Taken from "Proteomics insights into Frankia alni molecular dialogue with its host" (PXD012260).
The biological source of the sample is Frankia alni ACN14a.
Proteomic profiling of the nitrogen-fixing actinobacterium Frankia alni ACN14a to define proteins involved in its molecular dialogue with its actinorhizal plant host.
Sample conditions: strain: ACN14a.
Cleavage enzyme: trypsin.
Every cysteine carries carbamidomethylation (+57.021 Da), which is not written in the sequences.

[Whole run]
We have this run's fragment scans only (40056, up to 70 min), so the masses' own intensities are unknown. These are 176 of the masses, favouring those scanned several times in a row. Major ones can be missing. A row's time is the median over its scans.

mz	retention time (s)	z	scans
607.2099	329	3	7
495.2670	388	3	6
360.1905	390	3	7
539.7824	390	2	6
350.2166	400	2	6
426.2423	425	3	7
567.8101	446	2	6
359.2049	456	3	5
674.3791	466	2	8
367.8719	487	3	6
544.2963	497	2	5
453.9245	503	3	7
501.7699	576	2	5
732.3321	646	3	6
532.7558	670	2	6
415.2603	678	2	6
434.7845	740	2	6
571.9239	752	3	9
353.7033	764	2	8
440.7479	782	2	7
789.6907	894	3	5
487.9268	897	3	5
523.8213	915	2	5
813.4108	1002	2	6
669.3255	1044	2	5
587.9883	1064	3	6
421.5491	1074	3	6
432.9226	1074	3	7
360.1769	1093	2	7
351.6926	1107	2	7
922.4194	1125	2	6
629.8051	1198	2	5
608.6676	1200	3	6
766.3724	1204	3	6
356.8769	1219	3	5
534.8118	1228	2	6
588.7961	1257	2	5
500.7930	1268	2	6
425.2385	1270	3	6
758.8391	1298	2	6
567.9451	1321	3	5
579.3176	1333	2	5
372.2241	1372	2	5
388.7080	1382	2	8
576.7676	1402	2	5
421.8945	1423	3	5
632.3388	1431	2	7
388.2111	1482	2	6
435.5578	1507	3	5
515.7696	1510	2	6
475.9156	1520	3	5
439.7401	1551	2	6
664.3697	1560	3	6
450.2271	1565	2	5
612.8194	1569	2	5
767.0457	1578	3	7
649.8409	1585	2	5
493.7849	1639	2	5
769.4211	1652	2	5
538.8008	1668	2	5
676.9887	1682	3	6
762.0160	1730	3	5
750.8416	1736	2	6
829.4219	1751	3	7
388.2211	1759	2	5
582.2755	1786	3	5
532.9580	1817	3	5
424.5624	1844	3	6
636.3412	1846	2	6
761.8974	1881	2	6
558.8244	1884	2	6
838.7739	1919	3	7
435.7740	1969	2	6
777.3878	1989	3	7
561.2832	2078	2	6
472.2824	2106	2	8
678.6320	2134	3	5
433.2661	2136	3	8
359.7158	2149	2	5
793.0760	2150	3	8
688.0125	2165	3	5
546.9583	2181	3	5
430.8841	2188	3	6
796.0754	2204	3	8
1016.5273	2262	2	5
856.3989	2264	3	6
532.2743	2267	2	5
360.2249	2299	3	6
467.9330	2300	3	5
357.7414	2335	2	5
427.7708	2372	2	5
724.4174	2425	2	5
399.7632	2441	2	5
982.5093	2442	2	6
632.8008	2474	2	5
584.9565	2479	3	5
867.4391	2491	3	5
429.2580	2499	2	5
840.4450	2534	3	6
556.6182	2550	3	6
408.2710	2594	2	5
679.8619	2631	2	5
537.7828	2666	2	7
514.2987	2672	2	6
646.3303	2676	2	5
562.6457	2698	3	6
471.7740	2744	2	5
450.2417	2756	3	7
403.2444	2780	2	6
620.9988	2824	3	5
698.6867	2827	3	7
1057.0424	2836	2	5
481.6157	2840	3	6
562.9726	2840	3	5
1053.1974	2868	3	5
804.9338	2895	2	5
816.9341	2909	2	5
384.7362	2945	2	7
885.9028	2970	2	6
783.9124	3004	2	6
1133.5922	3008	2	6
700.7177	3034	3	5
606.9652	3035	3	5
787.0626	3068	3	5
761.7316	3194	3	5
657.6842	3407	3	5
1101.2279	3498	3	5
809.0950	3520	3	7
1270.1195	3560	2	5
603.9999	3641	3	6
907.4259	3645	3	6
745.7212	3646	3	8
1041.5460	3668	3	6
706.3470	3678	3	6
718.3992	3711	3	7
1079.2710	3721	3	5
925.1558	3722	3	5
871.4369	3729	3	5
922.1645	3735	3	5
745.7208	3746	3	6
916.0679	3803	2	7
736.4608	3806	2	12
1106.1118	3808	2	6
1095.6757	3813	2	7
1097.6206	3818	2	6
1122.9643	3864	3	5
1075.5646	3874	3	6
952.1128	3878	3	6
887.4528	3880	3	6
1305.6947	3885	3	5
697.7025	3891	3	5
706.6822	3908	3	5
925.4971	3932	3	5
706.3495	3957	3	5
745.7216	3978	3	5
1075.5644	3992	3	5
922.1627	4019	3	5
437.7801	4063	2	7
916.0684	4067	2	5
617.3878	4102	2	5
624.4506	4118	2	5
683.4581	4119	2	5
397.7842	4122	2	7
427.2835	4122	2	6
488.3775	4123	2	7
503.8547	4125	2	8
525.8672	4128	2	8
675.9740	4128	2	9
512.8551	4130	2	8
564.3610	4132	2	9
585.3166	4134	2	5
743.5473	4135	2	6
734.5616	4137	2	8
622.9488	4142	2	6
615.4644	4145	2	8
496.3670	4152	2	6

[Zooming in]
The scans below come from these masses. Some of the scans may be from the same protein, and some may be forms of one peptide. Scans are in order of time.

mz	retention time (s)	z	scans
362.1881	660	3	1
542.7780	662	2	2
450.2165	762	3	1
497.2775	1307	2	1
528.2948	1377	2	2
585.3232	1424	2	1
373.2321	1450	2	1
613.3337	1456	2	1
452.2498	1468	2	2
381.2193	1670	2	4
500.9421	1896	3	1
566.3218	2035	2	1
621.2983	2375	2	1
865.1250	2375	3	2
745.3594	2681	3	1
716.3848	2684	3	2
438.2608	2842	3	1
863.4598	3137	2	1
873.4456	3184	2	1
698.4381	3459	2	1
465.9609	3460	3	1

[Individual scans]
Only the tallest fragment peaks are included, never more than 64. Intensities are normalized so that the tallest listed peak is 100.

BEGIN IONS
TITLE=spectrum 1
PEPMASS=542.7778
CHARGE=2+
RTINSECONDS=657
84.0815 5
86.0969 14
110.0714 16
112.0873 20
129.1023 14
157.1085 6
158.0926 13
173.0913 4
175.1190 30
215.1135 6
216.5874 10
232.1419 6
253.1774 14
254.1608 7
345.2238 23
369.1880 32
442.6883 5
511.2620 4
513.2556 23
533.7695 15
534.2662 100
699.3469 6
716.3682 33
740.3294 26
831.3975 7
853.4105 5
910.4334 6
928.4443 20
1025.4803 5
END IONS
Assignments:
175.1190 → y1 +R
232.1419 → y2 +G
345.2238 → y3 +L
716.3682 → y7
831.3975 → y8 +D
928.4443 → y9 +P
254.1608 → b2 +RP
369.1880 → b3 +D
740.3294 → b7
853.4105 → b8 +L
910.4334 → b9 +G
157.1085 → y1-H2O
158.0926 → y1-NH3
215.1135 → y2-NH3
699.3469 → y7-NH3
533.7695 → prec-H2O++
534.2662 → prec-NH3++
86.0969 → imm L/I
112.0873 → imm R-NH3
Interpretation: RPDNGAELGR
Reliability: 99%
Protein: Phosphoenolpyruvate carboxylase (argE, Q0RT35)

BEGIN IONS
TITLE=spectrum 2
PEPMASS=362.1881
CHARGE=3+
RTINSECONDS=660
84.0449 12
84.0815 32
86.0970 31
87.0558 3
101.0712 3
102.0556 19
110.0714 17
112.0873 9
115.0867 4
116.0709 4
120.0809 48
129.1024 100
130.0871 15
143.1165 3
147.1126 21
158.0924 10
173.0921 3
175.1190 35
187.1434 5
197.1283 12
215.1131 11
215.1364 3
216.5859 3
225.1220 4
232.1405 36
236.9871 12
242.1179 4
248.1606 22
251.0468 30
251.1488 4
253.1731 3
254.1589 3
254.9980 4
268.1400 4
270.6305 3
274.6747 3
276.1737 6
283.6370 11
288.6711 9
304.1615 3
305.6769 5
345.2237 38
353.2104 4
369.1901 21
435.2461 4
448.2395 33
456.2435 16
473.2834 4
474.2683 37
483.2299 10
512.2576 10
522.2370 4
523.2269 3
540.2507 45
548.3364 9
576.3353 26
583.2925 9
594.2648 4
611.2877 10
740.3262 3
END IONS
The same neutral mass as scan 1, in a different charge state and at about the same time. Recurring here: scan 1's b2, b3, b7, y1, y2 and y3.
Assignments:
175.1190 → y1 +R
232.1405 → y2 +G
345.2237 → y3 +L
474.2683 → y4 +E
254.1589 → b2 +RP
369.1901 → b3 +D
483.2299 → b4 +N
242.1179 → b4++
540.2507 → b5 +G
270.6305 → b5++
611.2877 → b6 +A
740.3262 → b7 +E
158.0924 → y1-NH3
215.1131 → y2-NH3
522.2370 → b5-H2O
523.2269 → b5-NH3
594.2648 → b6-NH3
512.2576 → a5
583.2925 → a6
84.0449 → imm E-H2O
86.0970 → imm L/I
87.0558 → imm N
102.0556 → imm E
112.0873 → imm R-NH3
Interpretation: RPDNGAELGR
Reliability: 99%
Protein: Phosphoenolpyruvate carboxylase (argE, Q0RT35)

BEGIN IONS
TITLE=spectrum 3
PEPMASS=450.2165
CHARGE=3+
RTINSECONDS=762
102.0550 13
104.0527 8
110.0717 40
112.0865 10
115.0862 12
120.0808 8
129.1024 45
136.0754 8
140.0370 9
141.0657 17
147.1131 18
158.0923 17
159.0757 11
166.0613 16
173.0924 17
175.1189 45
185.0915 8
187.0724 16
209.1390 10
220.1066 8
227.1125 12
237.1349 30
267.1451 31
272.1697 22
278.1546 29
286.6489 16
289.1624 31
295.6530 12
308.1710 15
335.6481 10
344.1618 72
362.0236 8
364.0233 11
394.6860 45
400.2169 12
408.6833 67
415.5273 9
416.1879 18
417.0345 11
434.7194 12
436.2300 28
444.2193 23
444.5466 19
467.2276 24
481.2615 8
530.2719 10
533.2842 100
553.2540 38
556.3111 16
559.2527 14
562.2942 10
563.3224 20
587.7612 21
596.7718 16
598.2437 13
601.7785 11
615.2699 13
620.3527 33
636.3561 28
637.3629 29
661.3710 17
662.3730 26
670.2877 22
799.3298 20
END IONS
Assignments:
175.1189 → y1 +R
289.1624 → y3 +GG
436.2300 → y4 +F
533.2842 → y5 +P
267.1451 → y5++
467.2276 → y8++ +RDE
553.2540 → y10++ +GD
416.1879 → b4
286.6489 → b5++ +R
344.1618 → b6++ +D
408.6833 → b7++ +E
559.2527 → b10++ +PFG
587.7612 → b11++ +G
158.0923 → y1-NH3
227.1125 → b2-NH3
670.2877 → b6-NH3
335.6481 → b6-NH3++
799.3298 → b7-NH3
102.0550 → imm E
112.0865 → imm R-NH3
120.0808 → imm F
Interpretation: SRGDRDEPFGGR
Reliability: 99%
Protein: Aldehyde dehydrogenase (FRAAL1749, Q0RPX8)

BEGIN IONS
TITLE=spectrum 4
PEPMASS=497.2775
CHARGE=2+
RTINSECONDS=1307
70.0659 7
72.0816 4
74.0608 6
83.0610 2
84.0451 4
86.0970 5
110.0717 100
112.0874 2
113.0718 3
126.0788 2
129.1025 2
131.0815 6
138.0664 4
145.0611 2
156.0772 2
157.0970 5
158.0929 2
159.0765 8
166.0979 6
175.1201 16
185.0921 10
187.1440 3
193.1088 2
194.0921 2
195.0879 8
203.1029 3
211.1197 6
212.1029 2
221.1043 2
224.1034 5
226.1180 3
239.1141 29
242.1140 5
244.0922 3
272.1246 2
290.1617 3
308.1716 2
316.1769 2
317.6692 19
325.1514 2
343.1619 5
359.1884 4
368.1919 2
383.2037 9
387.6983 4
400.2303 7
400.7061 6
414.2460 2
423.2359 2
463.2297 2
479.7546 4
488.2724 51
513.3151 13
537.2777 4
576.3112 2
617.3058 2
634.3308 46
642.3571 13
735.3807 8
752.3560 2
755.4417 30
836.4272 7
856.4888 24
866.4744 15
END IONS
Assignments:
175.1201 → y1 +R
400.2303 → y3 +PQ
513.3151 → y4 +L
642.3571 → y5 +E
755.4417 → y6 +I
856.4888 → y7 +T
239.1141 → b2 +HT
158.0929 → y1-NH3
383.2037 → y3-NH3
221.1043 → b2-H2O
463.2297 → b4-H2O
576.3112 → b5-H2O
211.1197 → a2
488.2724 → prec-H2O++
226.1180 → internal PQ
70.0659 → imm P
74.0608 → imm T
84.0451 → imm E-H2O
86.0970 → imm L/I
110.0717 → imm H
112.0874 → imm R-NH3
Interpretation: HTIELPQR
Reliability: 99%
Protein: Chitin-binding protein (Partial match) (FRAAL0124, Q0RUD7)

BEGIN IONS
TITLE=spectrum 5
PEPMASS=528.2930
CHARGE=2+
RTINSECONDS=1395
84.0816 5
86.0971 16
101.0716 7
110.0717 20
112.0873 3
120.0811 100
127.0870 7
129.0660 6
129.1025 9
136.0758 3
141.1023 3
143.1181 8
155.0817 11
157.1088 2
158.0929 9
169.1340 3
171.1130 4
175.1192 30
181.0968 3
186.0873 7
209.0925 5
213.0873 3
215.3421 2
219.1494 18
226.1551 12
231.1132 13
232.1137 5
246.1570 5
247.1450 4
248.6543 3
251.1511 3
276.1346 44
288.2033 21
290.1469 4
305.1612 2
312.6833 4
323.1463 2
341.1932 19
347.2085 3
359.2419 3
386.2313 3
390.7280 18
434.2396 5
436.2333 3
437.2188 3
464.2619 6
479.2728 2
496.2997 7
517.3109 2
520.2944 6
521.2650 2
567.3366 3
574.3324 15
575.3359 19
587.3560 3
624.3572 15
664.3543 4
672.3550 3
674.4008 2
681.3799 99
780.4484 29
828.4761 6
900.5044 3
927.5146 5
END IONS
Assignments:
175.1192 → y1 +R
246.1570 → y2 +A
359.2419 → y3 +L
496.2997 → y4 +H
567.3366 → y5 +A
624.3572 → y6 +G
312.6833 → y6++
681.3799 → y7 +G
341.1932 → y7++
780.4484 → y8 +V
390.7280 → y8++
927.5146 → y9 +F
464.2619 → y9++
129.0660 → b2 +GA
276.1346 → b3 +F
157.1088 → y1-H2O
158.0929 → y1-NH3
479.2728 → y4-NH3
664.3543 → y7-NH3
101.0716 → a2
186.0873 → internal GGA
219.1494 → internal FV-CO
247.1450 → internal FV
251.1511 → internal HL
323.1463 → internal GGAH
86.0971 → imm L/I
110.0717 → imm H
112.0873 → imm R-NH3
120.0811 → imm F
Interpretation: GAFVGGAHLAR
Reliability: 99%
Protein: Aldehyde dehydrogenase (FRAAL1749, Q0RPX8)

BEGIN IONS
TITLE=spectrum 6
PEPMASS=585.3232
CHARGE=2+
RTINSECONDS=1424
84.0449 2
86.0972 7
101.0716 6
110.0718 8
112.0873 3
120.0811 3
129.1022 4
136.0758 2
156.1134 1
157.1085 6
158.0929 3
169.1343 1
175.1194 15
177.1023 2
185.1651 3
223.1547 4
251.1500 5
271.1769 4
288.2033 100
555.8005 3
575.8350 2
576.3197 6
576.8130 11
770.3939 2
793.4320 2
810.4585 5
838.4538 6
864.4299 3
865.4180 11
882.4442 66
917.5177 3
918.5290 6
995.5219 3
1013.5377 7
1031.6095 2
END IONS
Assignments:
175.1194 → y1 +R
288.2033 → y2 +L
1013.5377 → y11
882.4442 → b10
995.5219 → b11 +L
157.1085 → y1-H2O
158.0929 → y1-NH3
271.1769 → y2-NH3
864.4299 → b10-H2O
865.4180 → b10-NH3
576.3197 → prec-H2O++
576.8130 → prec-NH3++
86.0972 → imm L/I
112.0873 → imm R-NH3
Interpretation: RPGGTGGLADLR
Reliability: 90%
Protein: Phosphoenolpyruvate carboxylase (argE, Q0RT35)

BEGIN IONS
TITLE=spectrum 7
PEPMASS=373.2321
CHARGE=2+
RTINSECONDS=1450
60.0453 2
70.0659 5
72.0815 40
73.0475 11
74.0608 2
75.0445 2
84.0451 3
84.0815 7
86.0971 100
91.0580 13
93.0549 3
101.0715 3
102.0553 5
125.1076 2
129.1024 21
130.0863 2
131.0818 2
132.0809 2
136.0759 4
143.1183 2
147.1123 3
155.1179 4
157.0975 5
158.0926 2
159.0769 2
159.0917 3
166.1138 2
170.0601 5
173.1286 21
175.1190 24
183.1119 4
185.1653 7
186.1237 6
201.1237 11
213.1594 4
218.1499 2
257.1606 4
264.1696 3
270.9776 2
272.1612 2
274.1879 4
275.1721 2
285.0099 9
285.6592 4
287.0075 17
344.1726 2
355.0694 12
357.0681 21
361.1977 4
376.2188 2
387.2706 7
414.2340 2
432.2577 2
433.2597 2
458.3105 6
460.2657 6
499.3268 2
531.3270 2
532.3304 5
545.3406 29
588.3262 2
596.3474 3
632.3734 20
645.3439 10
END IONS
Assignments:
175.1190 → y1 +R
274.1879 → y2 +V
387.2706 → y3 +L
458.3105 → y4 +A
545.3406 → y5 +S
632.3734 → y6 +S
201.1237 → b2 +LS
158.0926 → y1-NH3
257.1606 → y2-NH3
264.1696 → y5-H2O++
183.1119 → b2-H2O
173.1286 → a2
131.0818 → internal SA-CO
159.0769 → internal SA
185.1653 → internal LV-CO
213.1594 → internal LV
272.1612 → internal SAL
60.0453 → imm S
72.0815 → imm V
86.0971 → imm L/I
Interpretation: LSSALVR
Reliability: 99%
Protein: Aldehyde dehydrogenase (FRAAL1749, Q0RPX8)

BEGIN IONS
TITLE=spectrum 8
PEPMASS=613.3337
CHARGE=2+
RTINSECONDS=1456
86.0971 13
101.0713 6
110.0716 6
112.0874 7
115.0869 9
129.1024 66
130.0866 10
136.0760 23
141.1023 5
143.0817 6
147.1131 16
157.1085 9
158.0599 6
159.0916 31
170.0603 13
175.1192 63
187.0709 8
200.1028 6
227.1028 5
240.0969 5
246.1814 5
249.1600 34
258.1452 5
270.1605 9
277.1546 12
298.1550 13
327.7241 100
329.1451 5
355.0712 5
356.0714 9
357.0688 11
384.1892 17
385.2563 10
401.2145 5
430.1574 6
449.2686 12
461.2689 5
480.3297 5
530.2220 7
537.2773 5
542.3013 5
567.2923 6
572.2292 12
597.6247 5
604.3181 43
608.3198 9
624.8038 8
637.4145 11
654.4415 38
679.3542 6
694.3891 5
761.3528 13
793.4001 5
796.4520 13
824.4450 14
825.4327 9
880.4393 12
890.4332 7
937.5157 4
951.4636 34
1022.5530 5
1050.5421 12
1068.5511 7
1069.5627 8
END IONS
Assignments:
175.1192 → y1 +R
654.4415 → y5
449.2686 → y8++ +GAD
542.3013 → y10++ +GE
143.0817 → b2 +AA
200.1028 → b3 +G
329.1451 → b4 +E
572.2292 → b7 +GAD
157.1085 → y1-H2O
637.4145 → y5-NH3
115.0869 → a2
480.3297 → internal PLLR
86.0971 → imm L/I
112.0874 → imm R-NH3
Interpretation: AAGEGADPLLRR
Reliability: 60%
Protein: Phosphoenolpyruvate carboxylase (argE, Q0RT35), if the peptide is right
Probably mixed in: YIASNAAYGAAR (2+, m/z 614.31): b2 277.1546, y5 537.2773, y6 608.3198, y7 679.3542, y8 793.4001, y10 951.4636

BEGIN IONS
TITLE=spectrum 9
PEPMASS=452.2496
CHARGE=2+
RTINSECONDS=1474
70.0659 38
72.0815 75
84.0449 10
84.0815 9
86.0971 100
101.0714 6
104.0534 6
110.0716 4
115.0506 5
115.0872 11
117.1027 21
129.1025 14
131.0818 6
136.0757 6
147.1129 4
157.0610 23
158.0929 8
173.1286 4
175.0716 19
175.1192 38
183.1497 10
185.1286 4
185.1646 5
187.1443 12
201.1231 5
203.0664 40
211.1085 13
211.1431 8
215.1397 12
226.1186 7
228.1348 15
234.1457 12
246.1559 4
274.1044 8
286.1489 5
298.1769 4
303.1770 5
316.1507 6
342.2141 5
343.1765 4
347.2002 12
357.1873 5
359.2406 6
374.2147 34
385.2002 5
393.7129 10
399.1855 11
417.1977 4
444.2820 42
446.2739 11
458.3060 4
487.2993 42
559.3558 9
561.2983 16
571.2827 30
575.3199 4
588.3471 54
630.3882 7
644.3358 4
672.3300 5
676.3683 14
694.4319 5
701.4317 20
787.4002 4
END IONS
Assignments:
175.1192 → y1 +R
303.1770 → y2 +Q
374.2147 → y3 +A
487.2993 → y4 +I
588.3471 → y5 +T
701.4317 → y6 +L
203.0664 → b2 +SD
316.1507 → b3 +L
417.1977 → b4 +T
158.0929 → y1-NH3
286.1489 → y2-NH3
357.1873 → y3-NH3
342.2141 → y6-H2O++
399.1855 → b4-H2O
175.0716 → a2
185.1286 → internal IA
187.1443 → internal LT-CO
215.1397 → internal LT
84.0449 → imm Q-NH3
86.0971 → imm L/I
101.0714 → imm Q
Interpretation: SDLTIAQR
Reliability: 95%
Protein: Phosphoenolpyruvate carboxylase (argE, Q0RT35)
Probably mixed in: SDAATVALR (2+, m/z 452.25): b3 274.1044, y3 359.2406, y4 458.3060, y5 559.3558

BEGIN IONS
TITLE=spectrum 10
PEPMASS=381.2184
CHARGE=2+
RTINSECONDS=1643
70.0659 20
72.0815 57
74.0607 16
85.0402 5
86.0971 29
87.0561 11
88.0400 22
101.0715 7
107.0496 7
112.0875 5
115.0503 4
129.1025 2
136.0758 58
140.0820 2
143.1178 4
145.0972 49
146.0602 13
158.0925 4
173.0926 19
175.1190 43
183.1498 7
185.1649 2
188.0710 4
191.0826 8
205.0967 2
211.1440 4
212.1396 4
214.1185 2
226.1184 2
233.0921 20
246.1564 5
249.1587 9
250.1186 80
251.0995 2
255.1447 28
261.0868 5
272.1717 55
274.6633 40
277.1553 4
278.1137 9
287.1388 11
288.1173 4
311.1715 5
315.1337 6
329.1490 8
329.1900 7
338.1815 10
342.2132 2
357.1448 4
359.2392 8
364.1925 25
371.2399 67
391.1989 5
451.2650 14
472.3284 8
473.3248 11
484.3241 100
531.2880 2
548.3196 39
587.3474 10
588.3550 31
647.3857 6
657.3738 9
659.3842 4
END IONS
Assignments:
175.1190 → y1 +R
338.1815 → y2 +Y
451.2650 → y3 +L
548.3196 → y4 +P
274.6633 → y4++
647.3857 → y5 +V
115.0503 → b2 +GG
214.1185 → b3 +V
311.1715 → b4 +P
158.0925 → y1-NH3
531.2880 → y4-NH3
87.0561 → a2
70.0659 → imm P
72.0815 → imm V
86.0971 → imm L/I
112.0875 → imm R-NH3
136.0758 → imm Y
Interpretation: GGVPLYR
Reliability: 99%
Protein: Aldehyde dehydrogenase (FRAAL1749, Q0RPX8)

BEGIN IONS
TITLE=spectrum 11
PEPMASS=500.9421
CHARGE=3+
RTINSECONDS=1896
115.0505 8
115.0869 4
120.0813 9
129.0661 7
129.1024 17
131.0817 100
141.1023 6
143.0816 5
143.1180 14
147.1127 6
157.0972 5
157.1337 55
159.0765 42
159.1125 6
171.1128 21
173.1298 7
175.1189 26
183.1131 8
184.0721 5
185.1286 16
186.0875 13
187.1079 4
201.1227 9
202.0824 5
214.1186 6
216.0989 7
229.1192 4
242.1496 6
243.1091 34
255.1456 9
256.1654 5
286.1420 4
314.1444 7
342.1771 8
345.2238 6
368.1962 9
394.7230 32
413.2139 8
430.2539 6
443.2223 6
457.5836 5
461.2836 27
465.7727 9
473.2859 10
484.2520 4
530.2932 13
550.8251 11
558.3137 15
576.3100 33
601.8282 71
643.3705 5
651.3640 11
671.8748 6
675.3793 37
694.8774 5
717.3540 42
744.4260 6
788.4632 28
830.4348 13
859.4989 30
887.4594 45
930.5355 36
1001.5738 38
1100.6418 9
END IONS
Assignments:
175.1189 → y1 +R
461.2836 → y4 +TGK
576.3100 → y5 +D
675.3793 → y6 +V
788.4632 → y7 +L
859.4989 → y8 +A
430.2539 → y8++
930.5355 → y9 +A
465.7727 → y9++
1001.5738 → y10 +A
1100.6418 → y11 +V
550.8251 → y11++
643.3705 → y13++ +GQ
671.8748 → y14++ +G
159.0765 → b2 +SA
216.0989 → b3 +G
131.0817 → a2
115.0505 → internal GG
115.0869 → internal AA-CO
129.0661 → internal AG
143.0816 → internal AA
143.1180 → internal VA-CO
157.1337 → internal AL-CO
171.1128 → internal VA
185.1286 → internal AL
186.0875 → internal GQ
214.1186 → internal AAA
242.1496 → internal VAA
243.1091 → internal GGQ
256.1654 → internal AAL
314.1444 → internal AGGQ
342.1771 → internal GGQV
Interpretation: SAGGQVAAALVDTGKR
Reliability: 99%
Protein: Aldehyde dehydrogenase (FRAAL1749, Q0RPX8)

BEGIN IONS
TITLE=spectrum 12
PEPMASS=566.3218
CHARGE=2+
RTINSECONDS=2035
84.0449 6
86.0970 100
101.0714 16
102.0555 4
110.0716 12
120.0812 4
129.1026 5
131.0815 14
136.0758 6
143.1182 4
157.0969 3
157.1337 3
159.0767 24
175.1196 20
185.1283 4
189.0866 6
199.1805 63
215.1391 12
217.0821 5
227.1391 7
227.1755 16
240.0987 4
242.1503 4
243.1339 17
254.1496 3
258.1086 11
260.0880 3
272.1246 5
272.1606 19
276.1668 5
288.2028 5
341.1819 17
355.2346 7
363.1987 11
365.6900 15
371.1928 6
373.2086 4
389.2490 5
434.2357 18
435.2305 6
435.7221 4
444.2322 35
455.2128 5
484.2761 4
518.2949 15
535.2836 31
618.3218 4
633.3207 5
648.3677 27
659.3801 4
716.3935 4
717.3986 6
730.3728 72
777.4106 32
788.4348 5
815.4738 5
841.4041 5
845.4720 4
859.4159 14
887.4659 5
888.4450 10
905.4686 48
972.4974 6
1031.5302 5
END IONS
Assignments:
175.1196 → y1 +R
276.1668 → y2 +T
363.1987 → y3 +S
434.2357 → y4 +A
535.2836 → y5 +T
648.3677 → y6 +L
777.4106 → y7 +E
905.4686 → y8 +Q
227.1755 → b2 +LI
355.2346 → b3 +Q
484.2761 → b4 +E
887.4659 → y8-H2O
888.4450 → y8-NH3
444.2322 → y8-H2O++
199.1805 → a2
131.0815 → internal AS-CO
159.0767 → internal AS
189.0866 → internal ST
215.1391 → internal LT
240.0987 → internal QE-H2O
242.1503 → internal IQ
243.1339 → internal EL
258.1086 → internal QE
371.1928 → internal IQE
373.2086 → internal LTAS
84.0449 → imm E-H2O
86.0970 → imm L/I
101.0714 → imm Q
102.0555 → imm E
Interpretation: LIQELTASTR
Reliability: 99%
Protein: Phosphoenolpyruvate carboxylase (argE, Q0RT35)

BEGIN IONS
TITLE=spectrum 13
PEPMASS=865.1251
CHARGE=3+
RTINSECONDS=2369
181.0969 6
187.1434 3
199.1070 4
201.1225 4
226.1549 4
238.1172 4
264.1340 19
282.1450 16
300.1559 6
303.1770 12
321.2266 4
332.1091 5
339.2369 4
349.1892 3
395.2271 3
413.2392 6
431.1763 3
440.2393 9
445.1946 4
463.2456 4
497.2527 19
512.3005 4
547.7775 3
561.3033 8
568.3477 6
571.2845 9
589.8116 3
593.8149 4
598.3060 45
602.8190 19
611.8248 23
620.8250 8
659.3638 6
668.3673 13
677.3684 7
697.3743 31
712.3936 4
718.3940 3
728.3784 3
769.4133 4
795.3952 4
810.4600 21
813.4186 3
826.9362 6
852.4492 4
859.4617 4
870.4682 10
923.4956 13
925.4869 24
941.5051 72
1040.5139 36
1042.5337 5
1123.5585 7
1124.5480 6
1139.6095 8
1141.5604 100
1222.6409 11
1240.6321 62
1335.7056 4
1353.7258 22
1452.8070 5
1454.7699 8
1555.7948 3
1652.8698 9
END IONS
Assignments:
303.1770 → y3 +GAR
440.2393 → y4 +H
497.2527 → y5 +G
598.3060 → y6 +T
697.3743 → y7 +V
349.1892 → y7++
810.4600 → y8 +L
925.4869 → y9 +D
463.2456 → y9++
1040.5139 → y10 +D
1141.5604 → y11 +T
571.2845 → y11++
1454.7699 → y14 +TLV
1555.7948 → y15 +T
1652.8698 → y16 +P
826.9362 → y16++
226.1549 → b2 +KP
339.2369 → b3 +L
568.3477 → b6 +SAA
712.3936 → b8 +GS
769.4133 → b9 +G
870.4682 → b10 +T
941.5051 → b11 +A
1139.6095 → b13 +PT
1240.6321 → b14 +T
620.8250 → b14++
1353.7258 → b15 +L
677.3684 → b15++
1452.8070 → b16 +V
1123.5585 → y11-H2O
1124.5480 → y11-NH3
321.2266 → b3-H2O
852.4492 → b10-H2O
923.4956 → b11-H2O
561.3033 → b13-H2O++
1222.6409 → b14-H2O
611.8248 → b14-H2O++
1335.7056 → b15-H2O
668.3673 → b15-H2O++
718.3940 → b16-NH3++
859.4617 → prec-NH3+++
181.0969 → internal PT-H2O
199.1070 → internal PT
201.1225 → internal LS
282.1450 → internal PTT-H2O
300.1559 → internal PTT
332.1091 → internal TDD
413.2392 → internal PTTL
431.1763 → internal VTDD
445.1946 → internal TDDL
Interpretation: KPLSAAGSGTAPTTLVTDDLVTGHGAR
Reliability: 99%
Protein: Peptidyl-prolyl cis-trans isomerase (ppiC, Q0RLT1)

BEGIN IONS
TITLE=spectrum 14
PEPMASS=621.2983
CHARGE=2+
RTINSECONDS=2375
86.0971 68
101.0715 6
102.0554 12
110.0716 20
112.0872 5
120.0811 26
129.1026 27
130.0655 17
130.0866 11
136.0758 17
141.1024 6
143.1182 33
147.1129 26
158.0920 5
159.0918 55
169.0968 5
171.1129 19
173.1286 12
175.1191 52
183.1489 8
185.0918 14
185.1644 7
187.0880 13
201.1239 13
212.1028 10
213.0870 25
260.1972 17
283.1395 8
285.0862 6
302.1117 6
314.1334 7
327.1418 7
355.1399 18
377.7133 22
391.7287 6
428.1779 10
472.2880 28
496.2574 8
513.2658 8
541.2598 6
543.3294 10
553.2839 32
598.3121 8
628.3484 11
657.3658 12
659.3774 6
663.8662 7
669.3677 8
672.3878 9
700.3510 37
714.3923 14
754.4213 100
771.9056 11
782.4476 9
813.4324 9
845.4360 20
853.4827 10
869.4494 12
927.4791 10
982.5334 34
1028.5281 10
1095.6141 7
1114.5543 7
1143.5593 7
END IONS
Assignments:
175.1191 → y1 +R
472.2880 → y4 +PLS
543.3294 → y5 +A
657.3658 → y6 +N
754.4213 → y7 +P
377.7133 → y7++
869.4494 → y8 +D
158.0920 → y1-NH3
355.1399 → b3-H2O
102.0554 → a1
283.1395 → internal PNA
86.0971 → imm L/I
112.0872 → imm R-NH3
159.0918 → imm W
Interpretation: EGWDPNAPLSR
Reliability: 99%
Protein: Chitin-binding protein (Partial match) (FRAAL0124, Q0RUD7)

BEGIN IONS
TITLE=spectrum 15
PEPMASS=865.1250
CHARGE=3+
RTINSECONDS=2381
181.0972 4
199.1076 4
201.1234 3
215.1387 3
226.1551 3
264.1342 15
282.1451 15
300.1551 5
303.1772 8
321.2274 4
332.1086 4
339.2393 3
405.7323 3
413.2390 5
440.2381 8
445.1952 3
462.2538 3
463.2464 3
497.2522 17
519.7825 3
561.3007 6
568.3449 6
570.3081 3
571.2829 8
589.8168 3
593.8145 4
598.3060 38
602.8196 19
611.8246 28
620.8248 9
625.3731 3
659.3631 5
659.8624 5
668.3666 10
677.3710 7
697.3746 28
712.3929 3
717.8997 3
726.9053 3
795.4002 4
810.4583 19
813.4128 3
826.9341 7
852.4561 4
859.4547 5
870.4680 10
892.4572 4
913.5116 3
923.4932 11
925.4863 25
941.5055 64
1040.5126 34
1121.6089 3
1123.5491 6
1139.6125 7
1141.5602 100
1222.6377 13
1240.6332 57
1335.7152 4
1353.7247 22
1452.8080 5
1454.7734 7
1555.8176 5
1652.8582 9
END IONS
Same precursor as scan 13 and at about the same time. Shared peaks include that scan's y9++, y10, y11, y11++, y14, y15, y16 and y16++.
Assignments:
303.1772 → y3 +GAR
440.2381 → y4 +H
598.3060 → y6 +TG
697.3746 → y7 +V
810.4583 → y8 +L
405.7323 → y8++
925.4863 → y9 +D
463.2464 → y9++
1040.5126 → y10 +D
1141.5602 → y11 +T
571.2829 → y11++
1454.7734 → y14 +TLV
1555.8176 → y15 +T
1652.8582 → y16 +P
826.9341 → y16++
226.1551 → b2 +KP
339.2393 → b3 +L
568.3449 → b6 +SAA
625.3731 → b7 +G
712.3929 → b8 +S
870.4680 → b10 +GT
941.5055 → b11 +A
519.7825 → b12++ +P
1139.6125 → b13 +T
570.3081 → b13++
620.8248 → b14++ +T
677.3710 → b15++ +L
1452.8080 → b16 +V
726.9053 → b16++
892.4572 → b19++ +TDD
1123.5491 → y11-H2O
321.2274 → b3-H2O
852.4561 → b10-H2O
923.4932 → b11-H2O
462.2538 → b11-H2O++
561.3007 → b13-H2O++
1222.6377 → b14-H2O
611.8246 → b14-H2O++
1335.7152 → b15-H2O
668.3666 → b15-H2O++
717.8997 → b16-H2O++
913.5116 → a11
859.4547 → prec-NH3+++
181.0972 → internal PT-H2O
199.1076 → internal PT
201.1234 → internal LS
215.1387 → internal TL
282.1451 → internal PTT-H2O
300.1551 → internal PTT
332.1086 → internal TDD
413.2390 → internal PTTL
445.1952 → internal TDDL
Interpretation: KPLSAAGSGTAPTTLVTDDLVTGHGAR
Reliability: 99%
Protein: Peptidyl-prolyl cis-trans isomerase (ppiC, Q0RLT1)

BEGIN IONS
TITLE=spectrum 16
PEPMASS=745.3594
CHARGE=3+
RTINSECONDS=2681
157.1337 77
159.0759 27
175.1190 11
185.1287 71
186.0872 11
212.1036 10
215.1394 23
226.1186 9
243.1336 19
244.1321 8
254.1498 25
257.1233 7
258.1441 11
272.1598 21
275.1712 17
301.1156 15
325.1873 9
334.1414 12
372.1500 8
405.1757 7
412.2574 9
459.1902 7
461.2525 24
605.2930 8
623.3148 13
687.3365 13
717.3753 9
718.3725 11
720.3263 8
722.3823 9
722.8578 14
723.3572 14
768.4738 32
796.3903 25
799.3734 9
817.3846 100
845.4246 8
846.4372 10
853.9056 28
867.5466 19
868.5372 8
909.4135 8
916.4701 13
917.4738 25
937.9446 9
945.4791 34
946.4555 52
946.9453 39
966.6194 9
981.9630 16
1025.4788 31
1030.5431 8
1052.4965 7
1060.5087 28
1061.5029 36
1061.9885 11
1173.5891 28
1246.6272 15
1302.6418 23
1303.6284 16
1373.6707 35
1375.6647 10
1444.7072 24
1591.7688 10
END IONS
Assignments:
275.1712 → y2 +QK
461.2525 → y3 +W
720.3263 → y6 +GSD
817.3846 → y7 +P
945.4791 → y8 +K
1060.5087 → y9 +D
1173.5891 → y10 +L
1302.6418 → y11 +E
1373.6707 → y12 +A
687.3365 → y12++
1444.7072 → y13 +A
722.8578 → y13++
1591.7688 → y14 +F
796.3903 → y14++
853.9056 → y15++ +D
981.9630 → y18++ +AGQ
1025.4788 → y19++ +S
185.1287 → b2 +IA
272.1598 → b3 +S
258.1441 → y2-NH3
799.3734 → y7-H2O
909.4135 → y16-NH3++
254.1498 → b3-H2O
325.1873 → b4-H2O
157.1337 → a2
159.0759 → internal AS
186.0872 → internal GQ
215.1394 → internal EL-CO
243.1336 → internal EL
257.1233 → internal AGQ
301.1156 → internal GQD
334.1414 → internal DFA
372.1500 → internal AGQD
405.1757 → internal DFAA
723.3572 → y13++ isotope
1061.5029 → y9 isotope
Interpretation: IASAGQDFAAELDKPGSDWQK
Reliability: 99%
Protein: Chitin-binding protein (Partial match) (FRAAL0124, Q0RUD7)

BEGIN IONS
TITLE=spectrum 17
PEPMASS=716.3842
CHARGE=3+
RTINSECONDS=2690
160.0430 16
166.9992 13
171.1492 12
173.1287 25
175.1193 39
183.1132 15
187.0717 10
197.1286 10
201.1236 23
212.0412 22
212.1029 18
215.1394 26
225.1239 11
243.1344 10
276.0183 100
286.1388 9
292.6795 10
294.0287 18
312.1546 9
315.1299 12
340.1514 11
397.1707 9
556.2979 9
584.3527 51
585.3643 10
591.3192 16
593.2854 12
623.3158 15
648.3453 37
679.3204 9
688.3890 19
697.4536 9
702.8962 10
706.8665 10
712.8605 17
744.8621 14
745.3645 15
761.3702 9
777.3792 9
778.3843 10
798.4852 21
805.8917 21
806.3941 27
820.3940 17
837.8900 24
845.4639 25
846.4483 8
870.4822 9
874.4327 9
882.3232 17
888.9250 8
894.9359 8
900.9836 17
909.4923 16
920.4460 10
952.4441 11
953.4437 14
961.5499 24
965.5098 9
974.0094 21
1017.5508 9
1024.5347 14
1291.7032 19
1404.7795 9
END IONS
Assignments:
175.1193 → y1 +R
584.3527 → y5
292.6795 → y5++
798.4852 → y7 +TL
961.5499 → y8 +Y
1291.7032 → y11 +SDK
1404.7795 → y12 +I
702.8962 → y12++
845.4639 → y15++ +GEV
909.4923 → y16++ +Q
974.0094 → y17++ +E
1024.5347 → y18++ +T
201.1236 → b2 +VT
900.9836 → y16-NH3++
183.1132 → b2-H2O
312.1546 → b3-H2O
173.1287 → a2
286.1388 → internal GEV
315.1299 → internal EQG
Interpretation: VTEQGEVISDKYTLPQLAR
Reliability: 99%
Protein: Phosphoenolpyruvate carboxylase (argE, Q0RT35)

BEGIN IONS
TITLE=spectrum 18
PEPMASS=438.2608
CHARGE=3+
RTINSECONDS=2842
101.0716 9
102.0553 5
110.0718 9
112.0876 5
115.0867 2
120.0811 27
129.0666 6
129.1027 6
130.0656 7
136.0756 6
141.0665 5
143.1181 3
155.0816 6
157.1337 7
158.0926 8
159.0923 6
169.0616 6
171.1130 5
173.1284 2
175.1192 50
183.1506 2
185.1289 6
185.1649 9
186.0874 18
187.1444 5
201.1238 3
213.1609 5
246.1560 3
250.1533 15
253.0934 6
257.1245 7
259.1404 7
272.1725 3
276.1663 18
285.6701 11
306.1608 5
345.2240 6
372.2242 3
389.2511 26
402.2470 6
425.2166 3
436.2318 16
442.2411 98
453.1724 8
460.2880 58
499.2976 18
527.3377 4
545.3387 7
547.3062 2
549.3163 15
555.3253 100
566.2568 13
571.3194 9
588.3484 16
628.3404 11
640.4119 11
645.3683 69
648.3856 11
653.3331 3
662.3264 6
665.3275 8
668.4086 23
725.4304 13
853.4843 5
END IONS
Assignments:
175.1192 → y1 +R
276.1663 → y2 +T
389.2511 → y3 +L
460.2880 → y4 +A
588.3484 → y5 +Q
645.3683 → y6 +G
442.2411 → b4
555.3253 → b5 +L
668.4086 → b6 +L
725.4304 → b7 +G
853.4843 → b8 +Q
158.0926 → y1-NH3
259.1404 → y2-NH3
372.2242 → y3-NH3
571.3194 → y5-NH3
285.6701 → y5-H2O++
628.3404 → y6-NH3
425.2166 → b4-NH3
640.4119 → a6
143.1181 → internal LG-CO
157.1337 → internal AL-CO
171.1130 → internal LG
185.1289 → internal AL
186.0874 → internal GQ
257.1245 → internal GQA
101.0716 → imm Q
112.0876 → imm R-NH3
Interpretation: RLGDLLGQALTR
Reliability: 99%
Protein: Phosphoenolpyruvate carboxylase (argE, Q0RT35)

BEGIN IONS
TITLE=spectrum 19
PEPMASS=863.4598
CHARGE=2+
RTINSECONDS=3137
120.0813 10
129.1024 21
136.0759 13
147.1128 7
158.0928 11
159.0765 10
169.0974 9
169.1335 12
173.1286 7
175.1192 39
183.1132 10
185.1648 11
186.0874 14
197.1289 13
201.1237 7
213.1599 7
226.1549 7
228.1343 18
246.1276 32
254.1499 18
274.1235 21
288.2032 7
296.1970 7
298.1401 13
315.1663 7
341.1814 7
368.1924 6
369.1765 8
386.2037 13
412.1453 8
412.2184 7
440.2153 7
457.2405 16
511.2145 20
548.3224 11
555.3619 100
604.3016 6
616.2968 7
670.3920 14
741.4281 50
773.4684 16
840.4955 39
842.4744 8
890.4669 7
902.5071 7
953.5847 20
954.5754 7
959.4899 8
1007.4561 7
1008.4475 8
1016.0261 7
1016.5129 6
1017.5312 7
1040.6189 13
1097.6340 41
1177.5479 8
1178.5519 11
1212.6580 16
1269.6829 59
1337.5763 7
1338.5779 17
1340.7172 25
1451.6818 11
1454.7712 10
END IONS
Assignments:
175.1192 → y1 +R
288.2032 → y2 +L
555.3619 → y5 +GPL
670.3920 → y6 +D
741.4281 → y7 +A
840.4955 → y8 +V
953.5847 → y9 +L
1040.6189 → y10 +S
1097.6340 → y11 +G
1212.6580 → y12 +D
1269.6829 → y13 +G
1340.7172 → y14 +A
1454.7712 → y15 +N
159.0765 → b2 +AS
386.2037 → b4 +LN
457.2405 → b5 +A
158.0928 → y1-NH3
254.1499 → b3-H2O
368.1924 → b4-H2O
369.1765 → b4-NH3
440.2153 → b5-NH3
173.1286 → internal SL-CO
183.1132 → internal SL-H2O
185.1648 → internal LV-CO
186.0874 → internal NA
201.1237 → internal SL
213.1599 → internal LV
228.1343 → internal LN
315.1663 → internal SLN
Interpretation: ASLNAGDGSLVADGPLLR
Reliability: 99%
Protein: Phosphoenolpyruvate carboxylase (argE, Q0RT35)

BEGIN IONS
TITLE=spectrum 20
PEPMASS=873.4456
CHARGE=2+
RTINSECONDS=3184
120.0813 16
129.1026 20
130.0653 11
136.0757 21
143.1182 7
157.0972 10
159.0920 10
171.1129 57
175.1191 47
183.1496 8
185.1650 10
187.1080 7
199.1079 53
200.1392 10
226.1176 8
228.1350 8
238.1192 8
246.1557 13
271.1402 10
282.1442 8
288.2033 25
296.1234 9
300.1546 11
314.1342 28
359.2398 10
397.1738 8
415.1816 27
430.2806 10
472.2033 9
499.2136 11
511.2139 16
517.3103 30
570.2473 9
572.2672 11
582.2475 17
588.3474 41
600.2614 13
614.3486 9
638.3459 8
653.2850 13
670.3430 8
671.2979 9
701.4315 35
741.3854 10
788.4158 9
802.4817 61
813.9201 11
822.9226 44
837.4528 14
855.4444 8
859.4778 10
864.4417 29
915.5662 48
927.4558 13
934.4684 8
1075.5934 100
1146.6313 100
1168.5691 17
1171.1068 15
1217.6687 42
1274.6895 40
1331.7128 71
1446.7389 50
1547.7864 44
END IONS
Assignments:
175.1191 → y1 +R
246.1557 → y2 +A
359.2398 → y3 +L
430.2806 → y4 +A
517.3103 → y5 +S
588.3474 → y6 +A
701.4315 → y7 +L
802.4817 → y8 +T
915.5662 → y9 +L
1075.5934 → y10 +C
1146.6313 → y11 +A
1217.6687 → y12 +A
1274.6895 → y13 +G
1331.7128 → y14 +G
1446.7389 → y15 +D
1547.7864 → y16 +T
822.9226 → y17++ +P
199.1079 → b2 +TP
300.1546 → b3 +T
415.1816 → b4 +D
472.2033 → b5 +G
600.2614 → b7 +GA
671.2979 → b8 +A
813.9201 → y17-H2O++
282.1442 → b3-H2O
397.1738 → b4-H2O
511.2139 → b6-H2O
582.2475 → b7-H2O
653.2850 → b8-H2O
171.1129 → a2
572.2672 → a7
864.4417 → prec-H2O++
296.1234 → internal PTD-H2O
314.1342 → internal PTD
499.2136 → internal PTDGGA
Interpretation: TPTDGGAACLTLASALAR
Reliability: 99%
Protein: Aldehyde dehydrogenase (FRAAL1749, Q0RPX8)

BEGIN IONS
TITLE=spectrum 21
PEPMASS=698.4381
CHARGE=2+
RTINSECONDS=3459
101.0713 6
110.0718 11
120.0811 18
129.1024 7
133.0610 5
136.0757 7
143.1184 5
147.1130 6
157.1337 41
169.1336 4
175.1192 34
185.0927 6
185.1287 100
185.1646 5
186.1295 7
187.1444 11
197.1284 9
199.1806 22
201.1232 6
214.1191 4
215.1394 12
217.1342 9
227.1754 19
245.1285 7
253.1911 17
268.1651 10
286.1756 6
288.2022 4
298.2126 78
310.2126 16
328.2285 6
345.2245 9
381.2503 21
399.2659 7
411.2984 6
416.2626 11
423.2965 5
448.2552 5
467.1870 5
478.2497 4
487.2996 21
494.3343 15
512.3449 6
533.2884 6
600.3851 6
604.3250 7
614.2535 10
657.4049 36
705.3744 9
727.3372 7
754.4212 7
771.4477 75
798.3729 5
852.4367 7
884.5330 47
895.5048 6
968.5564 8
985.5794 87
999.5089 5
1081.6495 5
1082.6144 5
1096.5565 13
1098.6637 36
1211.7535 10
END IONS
Assignments:
175.1192 → y1 +R
288.2022 → y2 +L
345.2245 → y3 +G
416.2626 → y4 +A
487.2996 → y5 +A
600.3851 → y6 +I
657.4049 → y7 +G
771.4477 → y8 +N
884.5330 → y9 +I
985.5794 → y10 +T
1098.6637 → y11 +L
1211.7535 → y12 +L
185.1287 → b2 +AL
298.2126 → b3 +L
411.2984 → b4 +L
512.3449 → b5 +T
754.4212 → y8-NH3
968.5564 → y10-NH3
494.3343 → b5-H2O
157.1337 → a2
187.1444 → internal LT-CO
197.1284 → internal LT-H2O
199.1806 → internal LL-CO
215.1394 → internal LT
227.1754 → internal LL
Interpretation: ALLLTINGIAAGLR
Reliability: 99%
Protein: Phosphoenolpyruvate carboxylase (argE, Q0RT35)

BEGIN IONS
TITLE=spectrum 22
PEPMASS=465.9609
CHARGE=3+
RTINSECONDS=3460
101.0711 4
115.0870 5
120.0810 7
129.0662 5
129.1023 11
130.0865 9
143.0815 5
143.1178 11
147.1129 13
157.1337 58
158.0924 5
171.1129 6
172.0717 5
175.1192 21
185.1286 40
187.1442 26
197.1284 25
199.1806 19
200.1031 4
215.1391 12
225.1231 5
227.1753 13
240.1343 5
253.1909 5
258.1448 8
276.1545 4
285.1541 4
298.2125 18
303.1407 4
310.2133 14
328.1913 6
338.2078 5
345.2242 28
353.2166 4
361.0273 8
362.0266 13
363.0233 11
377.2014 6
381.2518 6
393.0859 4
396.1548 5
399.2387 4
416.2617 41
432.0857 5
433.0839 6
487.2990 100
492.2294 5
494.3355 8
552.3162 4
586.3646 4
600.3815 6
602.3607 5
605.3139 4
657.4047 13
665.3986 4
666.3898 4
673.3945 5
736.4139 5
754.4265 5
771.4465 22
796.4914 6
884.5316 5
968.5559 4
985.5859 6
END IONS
Same neutral mass as scan 21, at another charge and at about the same time. Shared peaks include that scan's y3, y4, y5, y6, y7, y8, y9 and y10.
Assignments:
175.1192 → y1 +R
345.2242 → y3 +GL
416.2617 → y4 +A
487.2990 → y5 +A
600.3815 → y6 +I
657.4047 → y7 +G
771.4465 → y8 +N
884.5316 → y9 +I
985.5859 → y10 +T
185.1286 → b2 +AL
298.2125 → b3 +L
796.4914 → b8
158.0924 → y1-NH3
399.2387 → y4-NH3
754.4265 → y8-NH3
968.5559 → y10-NH3
494.3355 → b5-H2O
157.1337 → a2
101.0711 → internal AG-CO
115.0870 → internal AA-CO
129.0662 → internal AG
143.0815 → internal AA
143.1178 → internal GI-CO
171.1129 → internal GI
172.0717 → internal NG
187.1442 → internal LT-CO
197.1284 → internal LT-H2O
199.1806 → internal LL-CO
200.1031 → internal AAG
215.1391 → internal LT
227.1753 → internal LL
285.1541 → internal ING
Interpretation: ALLLTINGIAAGLR
Reliability: 99%
Protein: Phosphoenolpyruvate carboxylase (argE, Q0RT35)

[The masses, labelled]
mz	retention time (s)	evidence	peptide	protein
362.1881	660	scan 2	RPDNGAELGR	argE
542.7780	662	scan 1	RPDNGAELGR	argE
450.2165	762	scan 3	SRGDRDEPFGGR	Aldehyde dehydrogenase (Q0RPX8)
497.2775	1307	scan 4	HTIELPQR	Chitin-binding protein (Partial match) (Q0RUD7)
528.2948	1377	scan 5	GAFVGGAHLAR	Aldehyde dehydrogenase (Q0RPX8)
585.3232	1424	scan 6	RPGGTGGLADLR	argE
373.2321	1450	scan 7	LSSALVR	Aldehyde dehydrogenase (Q0RPX8)
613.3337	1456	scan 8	AAGEGADPLLRR (uncertain)	argE, if the peptide is right
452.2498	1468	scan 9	SDLTIAQR	argE
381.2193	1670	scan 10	GGVPLYR	Aldehyde dehydrogenase (Q0RPX8)
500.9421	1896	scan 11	SAGGQVAAALVDTGKR	Aldehyde dehydrogenase (Q0RPX8)
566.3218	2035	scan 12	LIQELTASTR	argE
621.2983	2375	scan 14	EGWDPNAPLSR	Chitin-binding protein (Partial match) (Q0RUD7)
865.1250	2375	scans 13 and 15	KPLSAAGSGTAPTTLVTDDLVTGHGAR	ppiC
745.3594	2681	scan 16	IASAGQDFAAELDKPGSDWQK	Chitin-binding protein (Partial match) (Q0RUD7)
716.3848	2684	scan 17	VTEQGEVISDKYTLPQLAR	argE
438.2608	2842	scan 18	RLGDLLGQALTR	argE
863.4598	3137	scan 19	ASLNAGDGSLVADGPLLR	argE
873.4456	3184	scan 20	TPTDGGAACLTLASALAR	Aldehyde dehydrogenase (Q0RPX8)
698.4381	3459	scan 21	ALLLTINGIAAGLR	argE
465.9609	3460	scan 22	ALLLTINGIAAGLR	argE

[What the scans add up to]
- Scans 1, 2, 6, 9, 12, 17, 18, 19, 21 and 22: 8 peptides of Phosphoenolpyruvate carboxylase (argE, Q0RT35). These scans cover residues 77-88, 107-116, 345-354, 434-451, 703-721, 800-811, 872-879 and 962-975 of its 978 residues. Scan 8 may belong here too.
- Scans 3, 5, 7, 10, 11 and 20: 6 peptides of Aldehyde dehydrogenase (FRAAL1749, Q0RPX8). These scans cover residues 215-232, 248-254, 268-283, 390-396, 491-502 and 508-518 of its 543 residues.
- Scans 4, 14 and 16: 3 peptides of Chitin-binding protein (Partial match) (FRAAL0124, Q0RUD7). These scans cover residues 65-85, 116-126 and 158-165 of its 194 residues.